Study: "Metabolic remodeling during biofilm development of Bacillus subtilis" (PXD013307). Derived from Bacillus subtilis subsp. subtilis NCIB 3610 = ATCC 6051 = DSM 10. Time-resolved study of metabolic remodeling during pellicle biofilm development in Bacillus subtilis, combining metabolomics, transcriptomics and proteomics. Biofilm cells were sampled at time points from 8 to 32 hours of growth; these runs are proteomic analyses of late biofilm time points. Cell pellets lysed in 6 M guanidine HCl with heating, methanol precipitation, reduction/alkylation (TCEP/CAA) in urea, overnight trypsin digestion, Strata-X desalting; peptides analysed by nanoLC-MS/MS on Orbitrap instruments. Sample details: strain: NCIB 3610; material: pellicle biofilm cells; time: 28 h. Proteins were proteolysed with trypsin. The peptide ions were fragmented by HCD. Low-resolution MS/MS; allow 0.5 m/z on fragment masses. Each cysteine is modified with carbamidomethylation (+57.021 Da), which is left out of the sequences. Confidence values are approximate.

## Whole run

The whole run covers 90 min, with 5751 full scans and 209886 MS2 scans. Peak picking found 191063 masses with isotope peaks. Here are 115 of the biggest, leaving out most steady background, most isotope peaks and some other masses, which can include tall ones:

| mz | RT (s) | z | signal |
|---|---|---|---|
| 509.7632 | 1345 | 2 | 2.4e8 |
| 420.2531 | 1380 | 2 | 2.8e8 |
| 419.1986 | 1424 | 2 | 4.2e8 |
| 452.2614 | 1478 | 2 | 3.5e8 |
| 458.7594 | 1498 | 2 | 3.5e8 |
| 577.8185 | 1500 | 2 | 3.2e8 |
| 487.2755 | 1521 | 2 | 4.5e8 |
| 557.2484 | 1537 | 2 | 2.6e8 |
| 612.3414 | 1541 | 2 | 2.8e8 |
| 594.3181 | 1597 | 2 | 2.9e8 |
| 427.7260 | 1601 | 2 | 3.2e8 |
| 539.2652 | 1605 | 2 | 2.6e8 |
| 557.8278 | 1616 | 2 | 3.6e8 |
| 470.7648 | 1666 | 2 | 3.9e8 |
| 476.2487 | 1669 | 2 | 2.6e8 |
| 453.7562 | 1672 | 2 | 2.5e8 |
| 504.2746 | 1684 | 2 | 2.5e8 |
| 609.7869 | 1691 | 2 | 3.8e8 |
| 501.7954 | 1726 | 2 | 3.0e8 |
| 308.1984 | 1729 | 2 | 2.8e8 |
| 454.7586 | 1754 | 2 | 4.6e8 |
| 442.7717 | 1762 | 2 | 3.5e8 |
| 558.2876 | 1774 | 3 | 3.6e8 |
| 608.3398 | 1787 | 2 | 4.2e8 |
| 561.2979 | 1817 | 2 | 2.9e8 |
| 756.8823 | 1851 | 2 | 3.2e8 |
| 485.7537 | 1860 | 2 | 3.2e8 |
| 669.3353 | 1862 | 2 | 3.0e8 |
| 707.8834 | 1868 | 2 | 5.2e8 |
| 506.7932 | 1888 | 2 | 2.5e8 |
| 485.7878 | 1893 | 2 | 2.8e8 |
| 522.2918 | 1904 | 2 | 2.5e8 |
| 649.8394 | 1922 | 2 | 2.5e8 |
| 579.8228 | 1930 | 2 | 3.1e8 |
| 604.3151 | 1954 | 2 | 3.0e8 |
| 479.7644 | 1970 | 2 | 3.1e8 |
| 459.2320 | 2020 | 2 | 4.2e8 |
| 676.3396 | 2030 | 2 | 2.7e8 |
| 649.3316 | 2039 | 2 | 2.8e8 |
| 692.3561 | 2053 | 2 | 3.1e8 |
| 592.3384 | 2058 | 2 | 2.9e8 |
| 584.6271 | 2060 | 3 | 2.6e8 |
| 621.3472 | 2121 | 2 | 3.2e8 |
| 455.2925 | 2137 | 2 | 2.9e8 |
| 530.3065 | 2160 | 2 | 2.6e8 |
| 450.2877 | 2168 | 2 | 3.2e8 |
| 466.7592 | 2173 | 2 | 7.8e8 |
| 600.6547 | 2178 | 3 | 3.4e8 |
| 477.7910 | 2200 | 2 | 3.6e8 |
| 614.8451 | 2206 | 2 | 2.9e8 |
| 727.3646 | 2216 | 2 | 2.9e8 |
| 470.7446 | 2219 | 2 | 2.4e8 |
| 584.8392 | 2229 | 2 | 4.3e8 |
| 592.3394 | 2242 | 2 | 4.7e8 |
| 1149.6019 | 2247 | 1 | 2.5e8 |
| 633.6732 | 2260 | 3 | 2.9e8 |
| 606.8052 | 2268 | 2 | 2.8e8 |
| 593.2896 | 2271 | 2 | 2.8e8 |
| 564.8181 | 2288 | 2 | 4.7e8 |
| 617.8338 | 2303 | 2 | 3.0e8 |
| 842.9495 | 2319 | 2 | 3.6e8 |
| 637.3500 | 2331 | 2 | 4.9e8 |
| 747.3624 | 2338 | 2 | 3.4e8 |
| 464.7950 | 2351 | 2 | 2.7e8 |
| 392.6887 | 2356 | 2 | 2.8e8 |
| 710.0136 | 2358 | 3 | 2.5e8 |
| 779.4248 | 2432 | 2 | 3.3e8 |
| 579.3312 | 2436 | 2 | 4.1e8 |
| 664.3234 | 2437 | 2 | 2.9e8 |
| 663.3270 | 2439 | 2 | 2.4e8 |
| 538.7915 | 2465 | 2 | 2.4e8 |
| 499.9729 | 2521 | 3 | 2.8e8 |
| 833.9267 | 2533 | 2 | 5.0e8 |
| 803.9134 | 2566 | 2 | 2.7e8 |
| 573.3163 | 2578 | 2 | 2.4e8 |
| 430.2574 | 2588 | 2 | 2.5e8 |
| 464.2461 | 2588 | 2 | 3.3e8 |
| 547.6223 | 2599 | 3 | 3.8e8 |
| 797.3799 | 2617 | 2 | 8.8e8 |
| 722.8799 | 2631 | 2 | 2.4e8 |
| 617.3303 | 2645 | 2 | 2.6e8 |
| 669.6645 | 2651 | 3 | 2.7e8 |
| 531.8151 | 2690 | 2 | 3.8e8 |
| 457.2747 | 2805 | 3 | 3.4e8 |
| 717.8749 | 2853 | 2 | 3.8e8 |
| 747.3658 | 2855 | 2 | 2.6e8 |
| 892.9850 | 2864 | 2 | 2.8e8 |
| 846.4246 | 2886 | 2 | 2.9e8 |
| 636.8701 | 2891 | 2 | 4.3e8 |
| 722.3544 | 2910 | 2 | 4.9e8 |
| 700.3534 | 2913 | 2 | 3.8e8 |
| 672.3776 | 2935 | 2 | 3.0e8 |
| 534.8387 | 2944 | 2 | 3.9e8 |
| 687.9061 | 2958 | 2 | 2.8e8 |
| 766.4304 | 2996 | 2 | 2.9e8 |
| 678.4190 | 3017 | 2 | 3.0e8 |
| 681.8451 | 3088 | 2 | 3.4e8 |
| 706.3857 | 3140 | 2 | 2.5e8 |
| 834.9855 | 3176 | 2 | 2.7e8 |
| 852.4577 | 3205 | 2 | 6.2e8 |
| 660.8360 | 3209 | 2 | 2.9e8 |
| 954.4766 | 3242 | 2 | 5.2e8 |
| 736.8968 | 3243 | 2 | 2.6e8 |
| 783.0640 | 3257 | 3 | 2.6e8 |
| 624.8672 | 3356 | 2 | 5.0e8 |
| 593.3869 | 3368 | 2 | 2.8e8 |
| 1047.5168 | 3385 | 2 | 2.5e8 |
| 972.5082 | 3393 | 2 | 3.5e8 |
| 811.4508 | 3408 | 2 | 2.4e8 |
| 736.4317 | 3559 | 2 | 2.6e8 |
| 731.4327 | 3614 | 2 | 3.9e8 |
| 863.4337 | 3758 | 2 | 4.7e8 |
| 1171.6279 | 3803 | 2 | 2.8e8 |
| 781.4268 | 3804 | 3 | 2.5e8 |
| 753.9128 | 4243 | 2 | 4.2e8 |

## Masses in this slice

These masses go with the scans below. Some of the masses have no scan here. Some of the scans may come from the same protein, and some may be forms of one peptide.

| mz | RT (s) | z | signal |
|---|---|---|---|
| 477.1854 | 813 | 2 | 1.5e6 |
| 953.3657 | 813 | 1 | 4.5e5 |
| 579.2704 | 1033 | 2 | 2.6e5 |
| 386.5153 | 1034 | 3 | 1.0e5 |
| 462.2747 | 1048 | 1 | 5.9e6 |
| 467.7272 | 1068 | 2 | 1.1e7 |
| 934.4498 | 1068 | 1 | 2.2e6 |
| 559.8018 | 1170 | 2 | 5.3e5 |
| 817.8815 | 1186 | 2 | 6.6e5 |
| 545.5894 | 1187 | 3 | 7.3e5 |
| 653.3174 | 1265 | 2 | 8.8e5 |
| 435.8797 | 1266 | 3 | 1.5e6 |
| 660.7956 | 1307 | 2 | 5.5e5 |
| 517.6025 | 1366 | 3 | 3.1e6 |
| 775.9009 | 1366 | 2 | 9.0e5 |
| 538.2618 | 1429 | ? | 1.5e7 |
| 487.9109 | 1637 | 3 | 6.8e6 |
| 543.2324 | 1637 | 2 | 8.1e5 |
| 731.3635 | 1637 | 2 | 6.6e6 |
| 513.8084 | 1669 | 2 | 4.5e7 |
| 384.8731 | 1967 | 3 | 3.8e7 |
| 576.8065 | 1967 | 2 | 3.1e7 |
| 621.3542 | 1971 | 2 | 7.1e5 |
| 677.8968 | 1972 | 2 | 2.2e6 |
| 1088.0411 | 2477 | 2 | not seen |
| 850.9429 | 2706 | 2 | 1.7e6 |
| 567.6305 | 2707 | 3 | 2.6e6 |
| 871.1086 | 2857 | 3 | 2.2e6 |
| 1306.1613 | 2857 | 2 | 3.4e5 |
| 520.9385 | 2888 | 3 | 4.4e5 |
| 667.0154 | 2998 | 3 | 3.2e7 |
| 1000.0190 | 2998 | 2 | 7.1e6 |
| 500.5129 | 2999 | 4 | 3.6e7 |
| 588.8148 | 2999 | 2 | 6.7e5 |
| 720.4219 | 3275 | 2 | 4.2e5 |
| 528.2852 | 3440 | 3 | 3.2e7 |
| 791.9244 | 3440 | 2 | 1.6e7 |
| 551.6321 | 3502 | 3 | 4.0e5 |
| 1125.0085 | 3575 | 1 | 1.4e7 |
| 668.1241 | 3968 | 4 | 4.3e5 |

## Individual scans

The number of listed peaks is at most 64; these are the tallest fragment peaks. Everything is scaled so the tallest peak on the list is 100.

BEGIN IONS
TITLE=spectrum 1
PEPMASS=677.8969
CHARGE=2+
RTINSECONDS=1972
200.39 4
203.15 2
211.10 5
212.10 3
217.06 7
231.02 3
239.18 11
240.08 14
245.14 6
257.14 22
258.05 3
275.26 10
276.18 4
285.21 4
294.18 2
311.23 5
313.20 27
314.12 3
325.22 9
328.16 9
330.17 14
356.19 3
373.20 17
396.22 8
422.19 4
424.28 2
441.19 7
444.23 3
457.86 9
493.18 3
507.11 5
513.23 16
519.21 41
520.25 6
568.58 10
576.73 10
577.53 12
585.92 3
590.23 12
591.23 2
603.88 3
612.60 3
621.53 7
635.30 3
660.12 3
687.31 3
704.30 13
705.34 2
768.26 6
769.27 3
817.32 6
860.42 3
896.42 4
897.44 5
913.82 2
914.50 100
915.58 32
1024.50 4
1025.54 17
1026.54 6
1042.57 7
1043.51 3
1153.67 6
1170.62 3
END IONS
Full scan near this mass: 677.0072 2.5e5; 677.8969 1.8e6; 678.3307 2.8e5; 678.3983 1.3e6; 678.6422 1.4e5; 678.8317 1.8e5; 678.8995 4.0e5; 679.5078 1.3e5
Marked peaks: 275.26 y2; 422.19 y3; 519.21 y4; 590.23 y5; 704.30 y6; 817.32 y7; 914.50 y8; 457.86 y8 2+; 1042.57 y9; 1170.62 y10; 585.92 y10 2+; 313.20 b3; 441.19 b4; 257.14 y2-H2O; 687.31 y6-NH3; 897.44 y8-NH3; 1024.50 y9-H2O; 1025.54 y9-NH3; 1153.67 y10-NH3; 424.28 b4-NH3; 285.21 a3; 591.23 y5 iso1; 705.34 y6 iso1; 915.58 y8 iso1; 1026.54 y9-NH3 iso1; 1043.51 y9 iso1
Call: IAQQPINAPFKK
Est. probability: 99%

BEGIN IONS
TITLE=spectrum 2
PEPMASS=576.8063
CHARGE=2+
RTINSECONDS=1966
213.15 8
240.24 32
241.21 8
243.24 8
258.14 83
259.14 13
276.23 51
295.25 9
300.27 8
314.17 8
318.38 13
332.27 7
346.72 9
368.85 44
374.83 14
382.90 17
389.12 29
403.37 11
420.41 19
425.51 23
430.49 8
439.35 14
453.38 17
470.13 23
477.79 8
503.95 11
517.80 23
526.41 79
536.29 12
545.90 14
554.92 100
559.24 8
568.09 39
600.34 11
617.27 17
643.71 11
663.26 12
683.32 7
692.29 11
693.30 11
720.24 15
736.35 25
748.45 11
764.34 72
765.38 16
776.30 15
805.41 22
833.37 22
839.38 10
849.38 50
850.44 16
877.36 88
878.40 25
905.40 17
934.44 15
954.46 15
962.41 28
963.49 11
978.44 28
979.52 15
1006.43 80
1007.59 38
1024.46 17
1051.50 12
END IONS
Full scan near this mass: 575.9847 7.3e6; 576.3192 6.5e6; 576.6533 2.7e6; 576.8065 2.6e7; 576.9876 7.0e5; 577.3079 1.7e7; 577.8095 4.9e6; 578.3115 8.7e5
Marked peaks: 276.23 y2; 389.12 y3; 536.29 y4; 683.32 y5; 839.38 y6; 420.41 y6 2+; 954.46 y7; 477.79 y7 2+; 1051.50 y8; 526.41 y8 2+; 314.17 b3; 470.13 b4; 617.27 b5; 764.34 b6; 877.36 b7; 439.35 b7 2+; 1006.43 b8; 736.35 a6; 978.44 a8; 568.09 prec-H2O 2+; 765.38 b6 iso1; 878.40 b7 iso1; 1007.59 b8 iso1
Call: TPDRFFLEK
Est. probability: 99%

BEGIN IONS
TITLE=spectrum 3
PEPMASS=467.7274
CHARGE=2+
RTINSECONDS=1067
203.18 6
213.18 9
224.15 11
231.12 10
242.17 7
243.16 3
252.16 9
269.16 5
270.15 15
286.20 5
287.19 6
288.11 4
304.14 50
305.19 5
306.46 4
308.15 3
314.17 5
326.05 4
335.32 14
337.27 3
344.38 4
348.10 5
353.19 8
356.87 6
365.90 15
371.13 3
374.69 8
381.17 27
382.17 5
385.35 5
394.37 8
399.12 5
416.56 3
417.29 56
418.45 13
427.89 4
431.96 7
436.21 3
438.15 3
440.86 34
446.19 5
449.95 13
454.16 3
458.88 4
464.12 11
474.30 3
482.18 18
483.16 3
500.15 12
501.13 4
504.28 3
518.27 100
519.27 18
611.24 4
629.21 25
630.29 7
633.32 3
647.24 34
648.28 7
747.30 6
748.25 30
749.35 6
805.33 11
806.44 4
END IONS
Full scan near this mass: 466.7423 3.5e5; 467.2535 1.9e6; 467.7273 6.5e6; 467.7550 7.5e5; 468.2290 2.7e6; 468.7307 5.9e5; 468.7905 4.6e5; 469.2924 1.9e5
Marked peaks: 304.14 y2; 417.29 y3; 518.27 y4; 647.24 y5; 748.25 y6; 805.33 y7; 286.20 y2-H2O; 287.19 y2-NH3; 629.21 y5-H2O; 365.90 y6-H2O 2+; 394.37 y7-H2O 2+; 270.15 b3-H2O; 500.15 b5-H2O; 418.45 y3 iso1; 501.13 b5-H2O iso1; 519.27 y4 iso1; 648.28 y5 iso1; 749.35 y6 iso1; 806.44 y7 iso1
Call: EGTETIER
Est. probability: 99%

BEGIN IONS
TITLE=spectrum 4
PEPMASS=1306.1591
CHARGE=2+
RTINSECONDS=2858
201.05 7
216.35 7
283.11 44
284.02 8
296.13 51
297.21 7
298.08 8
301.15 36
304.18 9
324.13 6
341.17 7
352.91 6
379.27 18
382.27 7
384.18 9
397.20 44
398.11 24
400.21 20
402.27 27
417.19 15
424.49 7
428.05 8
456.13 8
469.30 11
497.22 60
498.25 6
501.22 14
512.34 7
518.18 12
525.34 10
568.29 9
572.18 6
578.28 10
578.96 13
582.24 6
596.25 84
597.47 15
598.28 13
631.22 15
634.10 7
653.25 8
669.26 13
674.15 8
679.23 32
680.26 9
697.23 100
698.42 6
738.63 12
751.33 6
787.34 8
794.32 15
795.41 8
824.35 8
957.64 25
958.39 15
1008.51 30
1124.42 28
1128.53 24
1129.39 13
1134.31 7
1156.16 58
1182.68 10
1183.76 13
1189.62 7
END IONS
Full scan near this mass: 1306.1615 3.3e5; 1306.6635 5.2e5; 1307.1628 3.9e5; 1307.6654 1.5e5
Marked peaks: 304.18 y2; 417.19 y3; 518.18 y4; 631.22 y5; 1128.53 y9; 958.39 y16 2+; 1008.51 y17 2+; 1156.16 y20 2+; 301.15 b3; 398.11 b4; 497.22 b5; 596.25 b6; 697.23 b7; 1124.42 b11; 400.21 y3-NH3; 501.22 y4-NH3; 283.11 b3-H2O; 578.28 b6-H2O; 679.23 b7-H2O; 568.29 a6; 669.26 a7; 794.32 y6 or b8; 498.25 b5 iso1; 698.42 b7 iso1; 1129.39 y9 iso1
Call: DGKPVVTPSQDM[+15.9949]VLGNYYLTLER
Est. probability: 99%

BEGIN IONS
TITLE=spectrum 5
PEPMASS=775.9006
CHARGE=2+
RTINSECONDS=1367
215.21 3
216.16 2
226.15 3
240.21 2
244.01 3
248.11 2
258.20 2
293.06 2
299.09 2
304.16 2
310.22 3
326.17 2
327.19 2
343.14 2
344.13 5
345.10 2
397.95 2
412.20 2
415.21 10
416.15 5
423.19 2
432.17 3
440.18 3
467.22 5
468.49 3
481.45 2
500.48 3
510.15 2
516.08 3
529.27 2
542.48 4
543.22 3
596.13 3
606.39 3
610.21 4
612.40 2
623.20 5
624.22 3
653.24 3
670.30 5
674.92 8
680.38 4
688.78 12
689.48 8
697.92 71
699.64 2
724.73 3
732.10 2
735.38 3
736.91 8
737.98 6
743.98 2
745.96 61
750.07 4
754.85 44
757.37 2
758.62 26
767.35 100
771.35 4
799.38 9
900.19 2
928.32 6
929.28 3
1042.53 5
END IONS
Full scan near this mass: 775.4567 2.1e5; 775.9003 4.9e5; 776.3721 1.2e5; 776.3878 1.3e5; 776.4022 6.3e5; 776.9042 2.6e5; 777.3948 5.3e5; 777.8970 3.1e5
Marked peaks: 304.16 y2; 467.22 y3; 623.20 y4; 697.92 y11 2+; 440.18 b4; 670.30 b6; 799.38 b7; 928.32 b8; 423.19 b4-NH3; 653.24 b6-NH3; 299.09 a3; 412.20 a4; 771.35 a7; 688.78 b11 2+ or y11-H2O 2+; 929.28 b8 iso1
Call: RGLITEEERYER
Est. probability: 99%

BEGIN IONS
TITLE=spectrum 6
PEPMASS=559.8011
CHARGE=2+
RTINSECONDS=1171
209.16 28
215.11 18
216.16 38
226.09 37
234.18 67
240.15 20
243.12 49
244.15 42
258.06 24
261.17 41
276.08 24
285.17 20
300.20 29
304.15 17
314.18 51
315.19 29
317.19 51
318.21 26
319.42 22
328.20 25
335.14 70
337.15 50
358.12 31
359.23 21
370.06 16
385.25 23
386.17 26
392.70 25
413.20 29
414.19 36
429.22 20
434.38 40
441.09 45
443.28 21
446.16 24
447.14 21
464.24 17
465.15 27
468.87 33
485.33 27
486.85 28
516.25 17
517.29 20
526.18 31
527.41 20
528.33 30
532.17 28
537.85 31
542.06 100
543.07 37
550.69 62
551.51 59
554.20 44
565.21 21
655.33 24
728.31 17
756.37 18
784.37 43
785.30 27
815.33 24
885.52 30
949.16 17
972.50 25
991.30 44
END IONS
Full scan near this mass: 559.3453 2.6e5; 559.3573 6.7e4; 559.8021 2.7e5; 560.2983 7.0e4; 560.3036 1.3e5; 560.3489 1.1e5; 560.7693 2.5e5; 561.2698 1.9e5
Marked peaks: 234.18 y2; 335.14 y3; 464.24 y4; 565.21 y5; 815.33 y7; 304.15 b2; 441.09 b3; 554.20 b4; 655.33 b5; 784.37 b6; 885.52 b7; 972.50 b8; 446.16 y4-H2O; 276.08 a2; 413.20 a3; 550.69 prec-H2O 2+; 785.30 b6 iso1
Call: RFHITETSK
Est. probability: 99%

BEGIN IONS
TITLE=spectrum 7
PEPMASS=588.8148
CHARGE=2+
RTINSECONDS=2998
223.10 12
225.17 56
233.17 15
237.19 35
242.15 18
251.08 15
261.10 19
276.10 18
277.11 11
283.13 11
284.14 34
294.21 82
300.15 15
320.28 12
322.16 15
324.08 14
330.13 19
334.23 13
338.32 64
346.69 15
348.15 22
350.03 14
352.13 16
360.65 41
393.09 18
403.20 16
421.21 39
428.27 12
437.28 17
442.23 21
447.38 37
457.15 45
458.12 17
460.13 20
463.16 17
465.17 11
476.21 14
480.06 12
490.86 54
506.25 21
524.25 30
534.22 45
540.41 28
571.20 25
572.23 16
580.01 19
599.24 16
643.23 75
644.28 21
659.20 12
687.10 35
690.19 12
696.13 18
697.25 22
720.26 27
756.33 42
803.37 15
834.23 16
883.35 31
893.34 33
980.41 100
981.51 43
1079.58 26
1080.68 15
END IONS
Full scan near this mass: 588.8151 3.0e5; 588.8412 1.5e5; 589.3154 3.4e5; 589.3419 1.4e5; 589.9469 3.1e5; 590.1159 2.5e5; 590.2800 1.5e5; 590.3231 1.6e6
Marked peaks: 294.21 y2; 457.15 y3; 643.23 y4; 322.16 y4 2+; 756.33 y5; 893.34 y6; 447.38 y6 2+; 980.41 y7; 490.86 y7 2+; 1079.58 y8; 540.41 y8 2+; 284.14 b3; 421.21 b4; 534.22 b5; 720.26 b6; 360.65 b6 2+; 883.35 b7; 276.10 y2-H2O; 403.20 b4-H2O; 506.25 a5; 580.01 prec-H2O 2+; 458.12 y3 iso1; 644.28 y4 iso1; 981.51 y7 iso1; 1080.68 y8 iso1
Call: PVSHIWYFK
Est. probability: 99%

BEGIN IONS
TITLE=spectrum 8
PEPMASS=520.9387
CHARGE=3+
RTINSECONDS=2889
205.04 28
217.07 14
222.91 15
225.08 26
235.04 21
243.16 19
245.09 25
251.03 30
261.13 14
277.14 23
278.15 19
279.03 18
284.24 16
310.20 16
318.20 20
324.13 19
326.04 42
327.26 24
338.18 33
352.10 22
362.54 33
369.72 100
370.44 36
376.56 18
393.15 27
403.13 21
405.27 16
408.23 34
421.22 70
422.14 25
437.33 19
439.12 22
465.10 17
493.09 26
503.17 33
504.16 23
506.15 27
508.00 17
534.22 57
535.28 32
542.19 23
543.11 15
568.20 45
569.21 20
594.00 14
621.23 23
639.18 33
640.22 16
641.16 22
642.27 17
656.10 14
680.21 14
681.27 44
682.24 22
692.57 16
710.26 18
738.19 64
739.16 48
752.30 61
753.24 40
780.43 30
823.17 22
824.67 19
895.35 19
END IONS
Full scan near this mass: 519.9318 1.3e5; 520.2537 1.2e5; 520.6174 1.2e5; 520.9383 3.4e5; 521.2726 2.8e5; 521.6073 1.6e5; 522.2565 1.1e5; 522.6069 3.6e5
Marked peaks: 205.04 y1; 318.20 y2; 542.19 y4; 641.16 y5; 738.19 y6; 369.72 y6 2+; 405.27 y7 2+; 326.04 b3; 439.12 b4; 568.20 b5; 681.27 b6; 752.30 b7; 376.56 b7 2+; 569.21 b5 iso1; 682.24 b6 iso1
Call: MGHIELAAPVSHIW
Est. probability: 99%

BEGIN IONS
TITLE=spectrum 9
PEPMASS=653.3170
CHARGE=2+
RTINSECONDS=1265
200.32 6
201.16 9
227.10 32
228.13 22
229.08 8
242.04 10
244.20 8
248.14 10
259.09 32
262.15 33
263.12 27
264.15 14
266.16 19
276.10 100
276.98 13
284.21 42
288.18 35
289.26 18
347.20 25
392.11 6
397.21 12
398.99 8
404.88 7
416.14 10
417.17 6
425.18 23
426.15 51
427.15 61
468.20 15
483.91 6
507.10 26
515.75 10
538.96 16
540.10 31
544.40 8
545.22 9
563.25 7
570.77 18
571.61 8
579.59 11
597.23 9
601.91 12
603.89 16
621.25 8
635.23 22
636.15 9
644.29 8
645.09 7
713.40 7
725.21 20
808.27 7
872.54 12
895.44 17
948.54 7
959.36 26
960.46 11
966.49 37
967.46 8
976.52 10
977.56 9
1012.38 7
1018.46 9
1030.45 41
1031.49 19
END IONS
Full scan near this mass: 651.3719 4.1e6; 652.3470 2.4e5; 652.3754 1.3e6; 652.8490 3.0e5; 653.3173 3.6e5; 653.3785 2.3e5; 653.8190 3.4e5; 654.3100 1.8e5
Marked peaks: 284.21 y2; 397.21 y3; 468.20 y4; 597.23 y5; 725.21 y7; 872.54 y8; 959.36 y9; 1030.45 y10; 515.75 y10 2+; 276.10 b2; 347.20 b3; 266.16 y2-H2O; 1012.38 y10-H2O; 259.09 b2-NH3; 416.14 b4-H2O; 563.25 b5-H2O; 621.25 b6-NH3; 248.14 a2; 644.29 prec-H2O 2+; 960.46 y9 iso1; 1031.49 y10 iso1
Call: FQASM[+15.9949]GAEAIHK
Est. probability: 99%

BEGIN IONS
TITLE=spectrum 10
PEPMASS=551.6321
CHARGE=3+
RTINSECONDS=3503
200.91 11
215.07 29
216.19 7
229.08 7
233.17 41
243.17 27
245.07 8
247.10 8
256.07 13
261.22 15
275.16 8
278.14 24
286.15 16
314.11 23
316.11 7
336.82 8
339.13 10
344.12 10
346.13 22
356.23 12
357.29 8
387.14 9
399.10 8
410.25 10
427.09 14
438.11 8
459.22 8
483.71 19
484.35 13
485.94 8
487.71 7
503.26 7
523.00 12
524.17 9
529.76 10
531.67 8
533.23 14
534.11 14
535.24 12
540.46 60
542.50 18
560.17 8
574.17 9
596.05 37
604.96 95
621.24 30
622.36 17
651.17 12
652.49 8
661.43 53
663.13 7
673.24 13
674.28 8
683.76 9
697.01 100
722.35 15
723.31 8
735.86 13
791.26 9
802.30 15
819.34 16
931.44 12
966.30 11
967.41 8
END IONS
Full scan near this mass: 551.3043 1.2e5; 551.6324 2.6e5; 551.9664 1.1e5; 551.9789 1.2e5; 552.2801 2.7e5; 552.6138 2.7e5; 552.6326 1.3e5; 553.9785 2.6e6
Marked peaks: no assignments
Call: unknown

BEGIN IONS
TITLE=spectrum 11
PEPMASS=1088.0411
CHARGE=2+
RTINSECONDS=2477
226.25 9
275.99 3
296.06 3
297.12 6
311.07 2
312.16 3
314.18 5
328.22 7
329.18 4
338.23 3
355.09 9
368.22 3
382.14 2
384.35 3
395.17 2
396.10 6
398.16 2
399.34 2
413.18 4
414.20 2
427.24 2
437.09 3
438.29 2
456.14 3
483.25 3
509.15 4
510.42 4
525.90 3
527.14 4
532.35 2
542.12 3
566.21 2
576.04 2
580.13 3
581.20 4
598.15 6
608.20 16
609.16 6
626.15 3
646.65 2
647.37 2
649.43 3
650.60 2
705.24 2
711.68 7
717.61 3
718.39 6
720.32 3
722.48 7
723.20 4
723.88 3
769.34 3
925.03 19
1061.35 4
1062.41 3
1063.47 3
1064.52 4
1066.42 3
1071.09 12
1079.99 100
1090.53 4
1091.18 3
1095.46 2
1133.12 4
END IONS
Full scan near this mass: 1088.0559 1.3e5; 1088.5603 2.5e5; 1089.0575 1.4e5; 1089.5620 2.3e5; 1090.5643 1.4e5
Marked peaks: 608.20 y5; 328.22 b3; 427.24 b4; 705.24 y6-H2O; 1079.99 prec-NH3 2+
Call: LVDVAQDVIIRETDCGTDR
Est. probability: 90%

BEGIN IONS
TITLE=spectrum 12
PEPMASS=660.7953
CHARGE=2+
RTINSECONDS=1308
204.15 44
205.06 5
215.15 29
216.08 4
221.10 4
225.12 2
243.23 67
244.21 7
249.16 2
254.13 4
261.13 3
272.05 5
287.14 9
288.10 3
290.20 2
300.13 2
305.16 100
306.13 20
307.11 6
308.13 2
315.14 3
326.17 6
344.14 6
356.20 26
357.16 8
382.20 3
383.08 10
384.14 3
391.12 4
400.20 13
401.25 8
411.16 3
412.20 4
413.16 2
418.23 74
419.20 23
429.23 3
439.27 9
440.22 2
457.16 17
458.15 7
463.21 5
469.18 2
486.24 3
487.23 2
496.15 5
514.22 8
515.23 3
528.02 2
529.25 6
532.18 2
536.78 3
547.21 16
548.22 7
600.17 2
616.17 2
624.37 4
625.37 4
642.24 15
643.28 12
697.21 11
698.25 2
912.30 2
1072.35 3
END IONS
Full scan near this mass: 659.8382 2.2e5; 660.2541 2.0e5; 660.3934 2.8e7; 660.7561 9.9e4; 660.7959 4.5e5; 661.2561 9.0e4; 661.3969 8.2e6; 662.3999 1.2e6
Marked peaks: 463.21 y4; 600.17 y5; 697.21 y6; 400.20 y7 2+; 912.30 y8; 457.16 y8 2+; 1072.35 y9; 249.16 b2; 624.37 b5; 290.20 y2-NH3; 391.12 b3-H2O; 221.10 a2; 698.25 y6 iso1
Call: FTCNTPHGVCK
Est. probability: 85%

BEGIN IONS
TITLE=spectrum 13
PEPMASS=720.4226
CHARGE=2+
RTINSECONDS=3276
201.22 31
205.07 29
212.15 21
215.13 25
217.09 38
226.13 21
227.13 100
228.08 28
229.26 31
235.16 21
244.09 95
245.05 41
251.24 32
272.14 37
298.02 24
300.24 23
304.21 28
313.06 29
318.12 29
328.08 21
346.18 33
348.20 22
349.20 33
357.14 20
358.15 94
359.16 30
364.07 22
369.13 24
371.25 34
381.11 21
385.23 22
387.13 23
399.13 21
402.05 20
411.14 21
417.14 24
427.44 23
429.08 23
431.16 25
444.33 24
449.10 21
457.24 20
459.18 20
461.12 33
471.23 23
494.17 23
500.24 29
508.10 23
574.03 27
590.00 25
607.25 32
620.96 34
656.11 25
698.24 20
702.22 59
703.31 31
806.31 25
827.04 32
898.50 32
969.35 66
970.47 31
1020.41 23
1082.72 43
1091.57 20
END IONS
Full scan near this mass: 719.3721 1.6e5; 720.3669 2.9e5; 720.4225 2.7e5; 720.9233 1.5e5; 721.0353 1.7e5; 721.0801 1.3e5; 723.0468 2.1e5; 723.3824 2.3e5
Marked peaks: 244.09 y2; 698.24 y6; 898.50 y8; 969.35 y9; 607.25 y11 2+; 227.13 b2; 226.13 y2-H2O; 358.15 y3 or b3; 471.23 y4 or b4; 1082.72 y10 or b10; 970.47 y9 iso1
Call: ILMLAAQ[+0.9840]NILNPK
Est. probability: 60%
Runners-up: ILMLAAQNILN[+0.9840]PK (confidence 25%); ILMLAAQN[+0.9840]ILNPK (confidence 10%)

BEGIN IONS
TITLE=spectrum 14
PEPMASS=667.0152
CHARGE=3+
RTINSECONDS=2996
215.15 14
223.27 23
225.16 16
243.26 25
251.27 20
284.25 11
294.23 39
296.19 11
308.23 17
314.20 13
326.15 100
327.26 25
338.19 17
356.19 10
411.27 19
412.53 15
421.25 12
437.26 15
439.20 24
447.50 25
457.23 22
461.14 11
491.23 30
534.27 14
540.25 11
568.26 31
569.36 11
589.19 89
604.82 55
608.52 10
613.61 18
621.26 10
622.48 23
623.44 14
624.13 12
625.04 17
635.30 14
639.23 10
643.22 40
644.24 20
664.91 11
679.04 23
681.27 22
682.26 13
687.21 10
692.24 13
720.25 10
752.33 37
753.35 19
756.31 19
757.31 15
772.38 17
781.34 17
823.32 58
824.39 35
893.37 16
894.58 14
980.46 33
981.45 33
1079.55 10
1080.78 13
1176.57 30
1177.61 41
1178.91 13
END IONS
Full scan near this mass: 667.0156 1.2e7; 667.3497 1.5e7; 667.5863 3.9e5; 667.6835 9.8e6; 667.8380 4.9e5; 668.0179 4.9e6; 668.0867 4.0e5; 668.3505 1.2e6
Compared with scan 8, this peptide measures about 438.23 Da heavier. Shared peaks include that scan's b3, b4, b5, b6 and b7. Moved by the same mass: scan 8's y1 to 643.22 (y4 here), y2 to 756.31 (y5 here), y4 to 980.46 (y7 here), y5 to 1079.55 (y8 here), y6 to 1176.57 (y9 here).
Marked peaks: 294.23 y2; 457.23 y3; 643.22 y4; 756.31 y5; 893.37 y6; 980.46 y7; 1079.55 y8; 1176.57 y9; 589.19 y9 2+; 781.34 y13 2+; 326.15 b3; 439.20 b4; 568.26 b5; 681.27 b6; 752.33 b7; 823.32 b8; 622.48 b12 2+; 679.04 b13 2+; 540.25 y8 2+ or a5; 569.36 b5 iso1; 644.24 y4 iso1; 753.35 b7 iso1; 824.39 b8 iso1
Call: MGHIELAAPVSHIWYFK
Est. probability: 99%

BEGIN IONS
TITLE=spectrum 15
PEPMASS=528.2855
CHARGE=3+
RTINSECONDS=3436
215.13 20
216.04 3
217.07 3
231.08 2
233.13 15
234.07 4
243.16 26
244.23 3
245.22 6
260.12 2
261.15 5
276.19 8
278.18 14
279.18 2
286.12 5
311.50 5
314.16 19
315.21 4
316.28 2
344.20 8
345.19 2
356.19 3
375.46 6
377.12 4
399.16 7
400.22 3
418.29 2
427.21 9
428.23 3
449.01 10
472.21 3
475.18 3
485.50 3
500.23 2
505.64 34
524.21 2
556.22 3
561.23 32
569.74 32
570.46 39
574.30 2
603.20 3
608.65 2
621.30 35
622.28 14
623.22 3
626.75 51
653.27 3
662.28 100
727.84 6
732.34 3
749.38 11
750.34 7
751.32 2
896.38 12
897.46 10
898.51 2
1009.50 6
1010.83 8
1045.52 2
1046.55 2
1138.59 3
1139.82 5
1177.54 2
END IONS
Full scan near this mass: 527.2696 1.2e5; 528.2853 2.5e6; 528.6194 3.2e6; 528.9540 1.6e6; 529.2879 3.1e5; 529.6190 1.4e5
Marked peaks: 278.18 y2; 377.12 y3; 524.21 y4; 621.30 y5; 749.38 y6; 375.46 y6 2+; 896.38 y7; 449.01 y7 2+; 1009.50 y8; 505.64 y8 2+; 1138.59 y9; 569.74 y9 2+; 626.75 y10 2+; 662.28 y11 2+; 574.30 b5; 344.20 b6 2+; 260.12 y2-H2O; 243.16 b2-H2O; 314.16 b3-H2O; 427.21 b4-H2O; 556.22 b5-H2O; 233.13 a2; 428.23 b4-H2O iso1; 622.28 y5 iso1
Call: EMALELFKPFVMK
Est. probability: 99%

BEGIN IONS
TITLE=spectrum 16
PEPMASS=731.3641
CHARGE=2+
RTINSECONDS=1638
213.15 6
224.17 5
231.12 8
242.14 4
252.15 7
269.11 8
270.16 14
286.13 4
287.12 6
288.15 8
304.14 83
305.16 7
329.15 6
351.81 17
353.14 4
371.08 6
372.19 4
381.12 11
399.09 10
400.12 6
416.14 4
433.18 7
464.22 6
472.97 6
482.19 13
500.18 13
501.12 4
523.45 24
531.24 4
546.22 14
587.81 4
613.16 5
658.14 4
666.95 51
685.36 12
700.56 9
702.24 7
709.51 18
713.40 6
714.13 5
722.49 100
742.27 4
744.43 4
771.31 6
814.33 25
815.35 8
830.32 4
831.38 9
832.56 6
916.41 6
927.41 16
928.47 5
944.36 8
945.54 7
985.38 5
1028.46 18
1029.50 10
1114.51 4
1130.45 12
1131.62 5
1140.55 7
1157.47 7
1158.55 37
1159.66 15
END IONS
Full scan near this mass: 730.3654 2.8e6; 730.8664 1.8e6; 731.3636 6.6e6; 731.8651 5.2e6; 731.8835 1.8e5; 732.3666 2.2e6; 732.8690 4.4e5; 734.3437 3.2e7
Marked peaks: 304.14 y2; 433.18 y3; 546.22 y4; 702.24 y5; 831.38 y6; 523.45 y8 2+; 587.81 y9 2+; 666.95 y11 2+; 288.15 b3; 916.41 b8; 1158.55 b10; 286.13 y2-H2O; 287.12 y2-NH3; 685.36 y5-NH3; 814.33 y6-NH3; 927.41 y7-NH3; 1028.46 y8-NH3; 1157.47 y9-NH3; 270.16 b3-H2O; 399.09 b4-H2O; 500.18 b5-H2O; 742.27 b7-H2O; 1140.55 b10-H2O; 722.49 prec-H2O 2+; 815.35 y6-NH3 iso1; 928.47 y7-NH3 iso1; 1159.66 b10 iso1
Call: EGTETIERLEER
Est. probability: 99%

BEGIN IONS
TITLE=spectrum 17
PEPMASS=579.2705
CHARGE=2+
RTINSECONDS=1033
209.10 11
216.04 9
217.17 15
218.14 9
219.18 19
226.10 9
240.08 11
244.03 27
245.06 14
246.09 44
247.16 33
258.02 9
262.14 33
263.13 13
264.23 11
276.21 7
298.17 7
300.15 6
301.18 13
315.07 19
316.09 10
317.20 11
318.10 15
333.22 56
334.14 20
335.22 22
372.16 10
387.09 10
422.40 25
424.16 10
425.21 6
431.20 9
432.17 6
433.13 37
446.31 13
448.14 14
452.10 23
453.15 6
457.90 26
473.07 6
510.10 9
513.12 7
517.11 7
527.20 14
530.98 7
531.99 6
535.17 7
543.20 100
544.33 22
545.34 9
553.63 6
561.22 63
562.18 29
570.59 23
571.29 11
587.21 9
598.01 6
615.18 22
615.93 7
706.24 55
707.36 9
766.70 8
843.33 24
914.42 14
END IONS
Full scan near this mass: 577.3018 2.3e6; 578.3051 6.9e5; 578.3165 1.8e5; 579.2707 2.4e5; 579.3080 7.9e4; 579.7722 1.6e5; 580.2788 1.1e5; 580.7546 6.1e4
Marked peaks: 246.09 y2; 446.31 y4; 543.20 y5; 706.24 y6; 843.33 y7; 422.40 y7 2+; 914.42 y8; 457.90 y8 2+; 244.03 b2; 315.07 b3; 452.10 b4; 615.18 b5; 226.10 b2-H2O; 298.17 b3-NH3; 216.04 a2; 424.16 a4; 587.21 a5; 453.15 b4 iso1; 544.33 y5 iso1; 707.36 y6 iso1
Call: NEAHYPAEAR
Est. probability: 99%

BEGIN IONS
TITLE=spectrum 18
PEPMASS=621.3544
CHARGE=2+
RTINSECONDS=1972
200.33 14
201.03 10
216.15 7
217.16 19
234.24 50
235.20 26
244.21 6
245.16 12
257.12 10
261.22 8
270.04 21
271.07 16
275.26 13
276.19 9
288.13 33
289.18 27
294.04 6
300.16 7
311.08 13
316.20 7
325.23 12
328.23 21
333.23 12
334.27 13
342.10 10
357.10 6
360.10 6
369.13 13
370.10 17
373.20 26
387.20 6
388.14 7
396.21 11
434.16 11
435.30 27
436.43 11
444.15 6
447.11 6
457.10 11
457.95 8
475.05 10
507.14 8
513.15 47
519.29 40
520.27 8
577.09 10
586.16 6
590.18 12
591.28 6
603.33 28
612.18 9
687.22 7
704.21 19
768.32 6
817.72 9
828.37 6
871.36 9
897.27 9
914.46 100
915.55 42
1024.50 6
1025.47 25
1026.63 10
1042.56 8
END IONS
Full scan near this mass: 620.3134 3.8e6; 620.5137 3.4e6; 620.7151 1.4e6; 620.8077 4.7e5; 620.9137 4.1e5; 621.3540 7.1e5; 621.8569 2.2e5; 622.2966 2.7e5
Relative to scan 1, the neutral mass is about 113.08 Da lighter. The two peak together, so the shorter may have broken off the longer in the ion source. Recurring here: scan 1's y2, y4, y5, y6, y7, y8, y9 and y10 2+. Shifted by that mass: that scan's b3 to 200.33 (b2 here), b4 to 328.23 (b3 here).
Marked peaks: 275.26 y2; 519.29 y4; 590.18 y5; 704.21 y6; 817.72 y7; 914.46 y8; 1042.56 y9; 586.16 y10 2+; 200.33 b2; 328.23 b3; 257.12 y2-H2O; 311.08 b3-NH3; 300.16 a3; 612.18 prec-H2O 2+; 591.28 y5 iso1; 915.55 y8 iso1
Call: AQQPINAPFKK
Est. probability: 99%

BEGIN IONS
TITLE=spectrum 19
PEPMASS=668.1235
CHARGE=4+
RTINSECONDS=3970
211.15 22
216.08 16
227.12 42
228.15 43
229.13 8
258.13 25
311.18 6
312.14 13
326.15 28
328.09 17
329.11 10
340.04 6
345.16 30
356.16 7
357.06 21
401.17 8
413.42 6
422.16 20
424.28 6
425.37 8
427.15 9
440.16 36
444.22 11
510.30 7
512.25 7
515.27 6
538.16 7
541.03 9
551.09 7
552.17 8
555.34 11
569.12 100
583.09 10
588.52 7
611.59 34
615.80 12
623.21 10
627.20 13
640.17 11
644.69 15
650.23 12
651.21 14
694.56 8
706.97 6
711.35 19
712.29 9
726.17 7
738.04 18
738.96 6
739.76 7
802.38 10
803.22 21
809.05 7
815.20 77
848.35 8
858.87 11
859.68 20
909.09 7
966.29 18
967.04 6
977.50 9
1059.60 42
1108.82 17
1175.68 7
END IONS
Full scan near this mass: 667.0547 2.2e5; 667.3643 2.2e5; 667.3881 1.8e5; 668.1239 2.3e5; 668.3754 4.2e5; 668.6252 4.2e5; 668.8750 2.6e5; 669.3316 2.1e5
Marked peaks: 515.27 y4; 258.13 y4 2+; 711.35 y6; 356.16 y6 2+; 848.35 y7; 977.50 y8; 1175.68 y9; 588.52 y9 2+; 694.56 y11 2+; 738.04 y12 2+; 802.38 y13 2+; 858.87 y14 2+; 966.29 y16 2+; 1108.82 y18 2+; 815.20 y20 3+; 228.15 b2; 211.15 b2-NH3; 712.29 y6 iso1
Call: VQPEVWDVLESVIK[+70.0419]EHPVLLNR
Est. probability: 85%

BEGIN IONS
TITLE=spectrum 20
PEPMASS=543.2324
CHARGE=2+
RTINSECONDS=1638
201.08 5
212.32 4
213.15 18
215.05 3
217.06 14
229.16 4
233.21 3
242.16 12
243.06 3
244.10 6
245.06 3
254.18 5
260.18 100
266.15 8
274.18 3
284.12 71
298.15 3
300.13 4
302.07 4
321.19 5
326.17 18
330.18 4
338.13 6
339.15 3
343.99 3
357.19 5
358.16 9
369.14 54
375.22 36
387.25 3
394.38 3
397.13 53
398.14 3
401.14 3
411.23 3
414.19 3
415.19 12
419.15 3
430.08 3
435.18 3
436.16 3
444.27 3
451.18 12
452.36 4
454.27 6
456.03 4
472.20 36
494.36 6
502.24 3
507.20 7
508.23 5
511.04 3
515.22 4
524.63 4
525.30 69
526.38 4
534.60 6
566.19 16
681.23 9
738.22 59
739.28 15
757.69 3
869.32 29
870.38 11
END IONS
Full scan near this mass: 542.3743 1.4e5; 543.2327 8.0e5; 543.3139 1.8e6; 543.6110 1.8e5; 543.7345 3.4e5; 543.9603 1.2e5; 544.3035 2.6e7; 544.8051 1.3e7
Marked peaks: 338.13 y2; 451.18 y3; 566.19 y4; 284.12 y4 2+; 681.23 y5; 738.22 y6; 869.32 y7; 217.06 b2; 452.36 y3 iso1; 739.28 y6 iso1; 870.38 y7 iso1
Call: DTMGDDIYR
Est. probability: 99%

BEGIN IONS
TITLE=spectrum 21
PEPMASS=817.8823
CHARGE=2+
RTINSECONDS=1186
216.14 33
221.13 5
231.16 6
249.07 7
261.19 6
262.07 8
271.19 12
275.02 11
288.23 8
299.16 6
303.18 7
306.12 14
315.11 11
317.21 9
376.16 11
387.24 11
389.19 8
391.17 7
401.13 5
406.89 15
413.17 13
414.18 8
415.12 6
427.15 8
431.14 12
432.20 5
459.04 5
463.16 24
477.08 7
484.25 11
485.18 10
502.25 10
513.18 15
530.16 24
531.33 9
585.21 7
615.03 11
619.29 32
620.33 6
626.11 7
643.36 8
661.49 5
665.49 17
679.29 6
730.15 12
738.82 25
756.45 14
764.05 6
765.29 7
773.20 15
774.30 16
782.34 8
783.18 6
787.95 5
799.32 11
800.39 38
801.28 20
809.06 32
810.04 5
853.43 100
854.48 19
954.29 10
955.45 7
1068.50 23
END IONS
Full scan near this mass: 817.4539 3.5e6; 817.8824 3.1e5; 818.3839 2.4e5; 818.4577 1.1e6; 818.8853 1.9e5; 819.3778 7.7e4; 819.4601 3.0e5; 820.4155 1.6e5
Marked peaks: 303.18 y2; 463.16 y3; 619.29 y5; 756.45 y6; 853.43 y7; 427.15 y7 2+; 1068.50 y9; 615.03 y10 2+; 665.49 y11 2+; 738.82 y12 2+; 774.30 y13 2+; 306.12 b3; 782.34 b7; 389.19 b4-H2O; 765.29 b7-NH3; 809.06 prec-H2O 2+; 620.33 y5 iso1; 854.48 y7 iso1
Call: SAFTCNTPHGVCKR
Est. probability: 99%

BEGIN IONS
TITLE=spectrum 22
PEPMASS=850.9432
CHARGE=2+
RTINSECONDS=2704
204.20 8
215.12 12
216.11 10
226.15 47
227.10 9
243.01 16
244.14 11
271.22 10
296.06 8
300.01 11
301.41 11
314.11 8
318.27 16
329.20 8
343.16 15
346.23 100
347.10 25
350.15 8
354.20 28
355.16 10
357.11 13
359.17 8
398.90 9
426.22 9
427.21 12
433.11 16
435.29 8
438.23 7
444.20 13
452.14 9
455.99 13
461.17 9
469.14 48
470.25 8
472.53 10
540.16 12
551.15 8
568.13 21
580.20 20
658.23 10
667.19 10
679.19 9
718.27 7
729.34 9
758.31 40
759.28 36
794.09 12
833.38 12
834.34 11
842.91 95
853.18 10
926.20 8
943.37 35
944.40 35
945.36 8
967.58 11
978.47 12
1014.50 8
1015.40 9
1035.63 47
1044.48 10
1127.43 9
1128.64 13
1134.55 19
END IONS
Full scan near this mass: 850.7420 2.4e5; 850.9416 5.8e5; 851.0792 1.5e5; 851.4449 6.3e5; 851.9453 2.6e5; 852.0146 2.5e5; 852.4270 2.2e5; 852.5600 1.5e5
Marked peaks: 346.23 y3; 461.17 y4; 758.31 y7; 658.23 b5; 729.34 b6; 943.37 b8; 1014.50 b9; 1127.43 b10; 215.12 y2-NH3; 444.20 y4-NH3; 842.91 prec-NH3 2+
Call: RMLQEAVDALIDNGR
Est. probability: 99%

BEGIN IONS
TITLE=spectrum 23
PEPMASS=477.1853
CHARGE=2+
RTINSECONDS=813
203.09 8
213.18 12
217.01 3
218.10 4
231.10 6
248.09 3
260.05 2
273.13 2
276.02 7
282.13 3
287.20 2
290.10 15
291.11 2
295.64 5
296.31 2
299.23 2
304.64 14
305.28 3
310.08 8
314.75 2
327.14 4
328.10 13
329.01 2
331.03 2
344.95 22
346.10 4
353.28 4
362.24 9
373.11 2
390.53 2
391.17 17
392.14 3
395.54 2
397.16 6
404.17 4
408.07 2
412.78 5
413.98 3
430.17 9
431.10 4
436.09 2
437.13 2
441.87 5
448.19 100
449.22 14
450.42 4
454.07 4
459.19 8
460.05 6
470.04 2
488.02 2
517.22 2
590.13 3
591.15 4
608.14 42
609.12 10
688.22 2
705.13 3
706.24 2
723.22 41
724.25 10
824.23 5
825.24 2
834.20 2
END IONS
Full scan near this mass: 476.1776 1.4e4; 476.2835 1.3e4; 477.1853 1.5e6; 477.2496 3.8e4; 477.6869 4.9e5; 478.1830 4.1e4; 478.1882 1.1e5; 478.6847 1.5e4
Marked peaks: 290.10 y2; 391.17 y3; 448.19 y4; 608.14 y5; 304.64 y5 2+; 723.22 y6; 362.24 y6 2+; 824.23 y7; 231.10 b2; 346.10 b3; 273.13 y2-NH3; 373.11 y3-H2O; 430.17 y4-H2O; 590.13 y5-H2O; 591.15 y5-NH3; 705.13 y6-H2O; 213.18 b2-H2O; 328.10 b3-H2O; 203.09 a2; 392.14 y3 iso1; 449.22 y4 iso1; 609.12 y5 iso1; 724.25 y6 iso1; 825.24 y7 iso1
Call: ETDCGTDR
Est. probability: 99%

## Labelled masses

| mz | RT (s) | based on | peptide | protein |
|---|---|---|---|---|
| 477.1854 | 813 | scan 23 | ETDCGTDR | rpoC |
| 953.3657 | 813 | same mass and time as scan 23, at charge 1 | ETDCGTDR | rpoC |
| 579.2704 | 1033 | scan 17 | NEAHYPAEAR | yhcC |
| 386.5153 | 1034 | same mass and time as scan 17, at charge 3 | NEAHYPAEAR | yhcC |
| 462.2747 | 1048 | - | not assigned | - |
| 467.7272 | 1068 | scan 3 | EGTETIER | rpoC |
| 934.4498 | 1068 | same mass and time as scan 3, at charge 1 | EGTETIER | rpoC |
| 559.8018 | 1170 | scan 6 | RFHITETSK | rpoC |
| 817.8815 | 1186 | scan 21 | SAFTCNTPHGVCKR | rpoC |
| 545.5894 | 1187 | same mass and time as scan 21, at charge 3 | SAFTCNTPHGVCKR | rpoC |
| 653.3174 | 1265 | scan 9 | FQASM[+15.9949]GAEAIHK | rpoC |
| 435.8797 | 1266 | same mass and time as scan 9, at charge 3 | FQASM[+15.9949]GAEAIHK | rpoC |
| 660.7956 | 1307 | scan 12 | FTCNTPHGVCK | rpoC |
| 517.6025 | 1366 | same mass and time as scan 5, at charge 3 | RGLITEEERYER | rpoC |
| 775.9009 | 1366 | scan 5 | RGLITEEERYER | rpoC |
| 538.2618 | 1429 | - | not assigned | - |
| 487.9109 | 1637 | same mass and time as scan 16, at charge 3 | EGTETIERLEER | rpoC |
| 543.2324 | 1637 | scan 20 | DTMGDDIYR | yhcC |
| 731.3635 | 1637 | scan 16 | EGTETIERLEER | rpoC |
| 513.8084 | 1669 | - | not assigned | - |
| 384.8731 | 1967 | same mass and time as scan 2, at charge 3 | TPDRFFLEK | rpoC |
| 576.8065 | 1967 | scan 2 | TPDRFFLEK | rpoC |
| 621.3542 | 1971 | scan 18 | AQQPINAPFKK | rpoC |
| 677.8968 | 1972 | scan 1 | IAQQPINAPFKK | rpoC |
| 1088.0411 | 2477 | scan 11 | LVDVAQDVIIRETDCGTDR | rpoC |
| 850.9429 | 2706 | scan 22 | RMLQEAVDALIDNGR | rpoC |
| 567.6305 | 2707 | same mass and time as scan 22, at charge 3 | RMLQEAVDALIDNGR | rpoC |
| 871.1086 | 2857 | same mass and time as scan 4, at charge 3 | DGKPVVTPSQDM[+15.9949]VLGNYYLTLER | rpoC |
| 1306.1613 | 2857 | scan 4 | DGKPVVTPSQDM[+15.9949]VLGNYYLTLER | rpoC |
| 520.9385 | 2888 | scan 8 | MGHIELAAPVSHIW | rpoC |
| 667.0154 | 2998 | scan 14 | MGHIELAAPVSHIWYFK | rpoC |
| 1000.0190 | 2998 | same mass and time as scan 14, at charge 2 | MGHIELAAPVSHIWYFK | rpoC |
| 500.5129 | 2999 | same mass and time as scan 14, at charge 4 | MGHIELAAPVSHIWYFK | rpoC |
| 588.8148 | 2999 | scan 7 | PVSHIWYFK | rpoC |
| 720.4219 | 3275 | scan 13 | ILMLAAQ[+0.9840]NILNPK (site uncertain) | rpoC |
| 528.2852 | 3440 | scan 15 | EMALELFKPFVMK | rpoC |
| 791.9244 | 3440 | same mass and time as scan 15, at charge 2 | EMALELFKPFVMK | rpoC |
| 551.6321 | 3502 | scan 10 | not assigned | - |
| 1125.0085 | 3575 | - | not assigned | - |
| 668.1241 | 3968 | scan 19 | VQPEVWDVLESVIK[+70.0419]EHPVLLNR | rpoC |

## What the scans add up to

- Scans 1, 2, 3, 4, 5, 6, 7, 8, 9, 11, 12, 13, 14, 15, 16, 18, 19, 21, 22 and 23: 20 peptides of DNA-directed RNA polymerase subunit beta' (rpoC, P37871). These scans cover residues 92-108, 166-177, 286-300, 360-372, 393-414, 471-506, 590-598, 606-617, 630-638, 689-700, 804-822, 831-842 and 888-901 of its 1199 residues.
- Scans 17 and 20: 2 peptides of Uncharacterized protein YhcC (yhcC, P54587). These scans cover residues 46-55 and 74-82 of its 124 residues.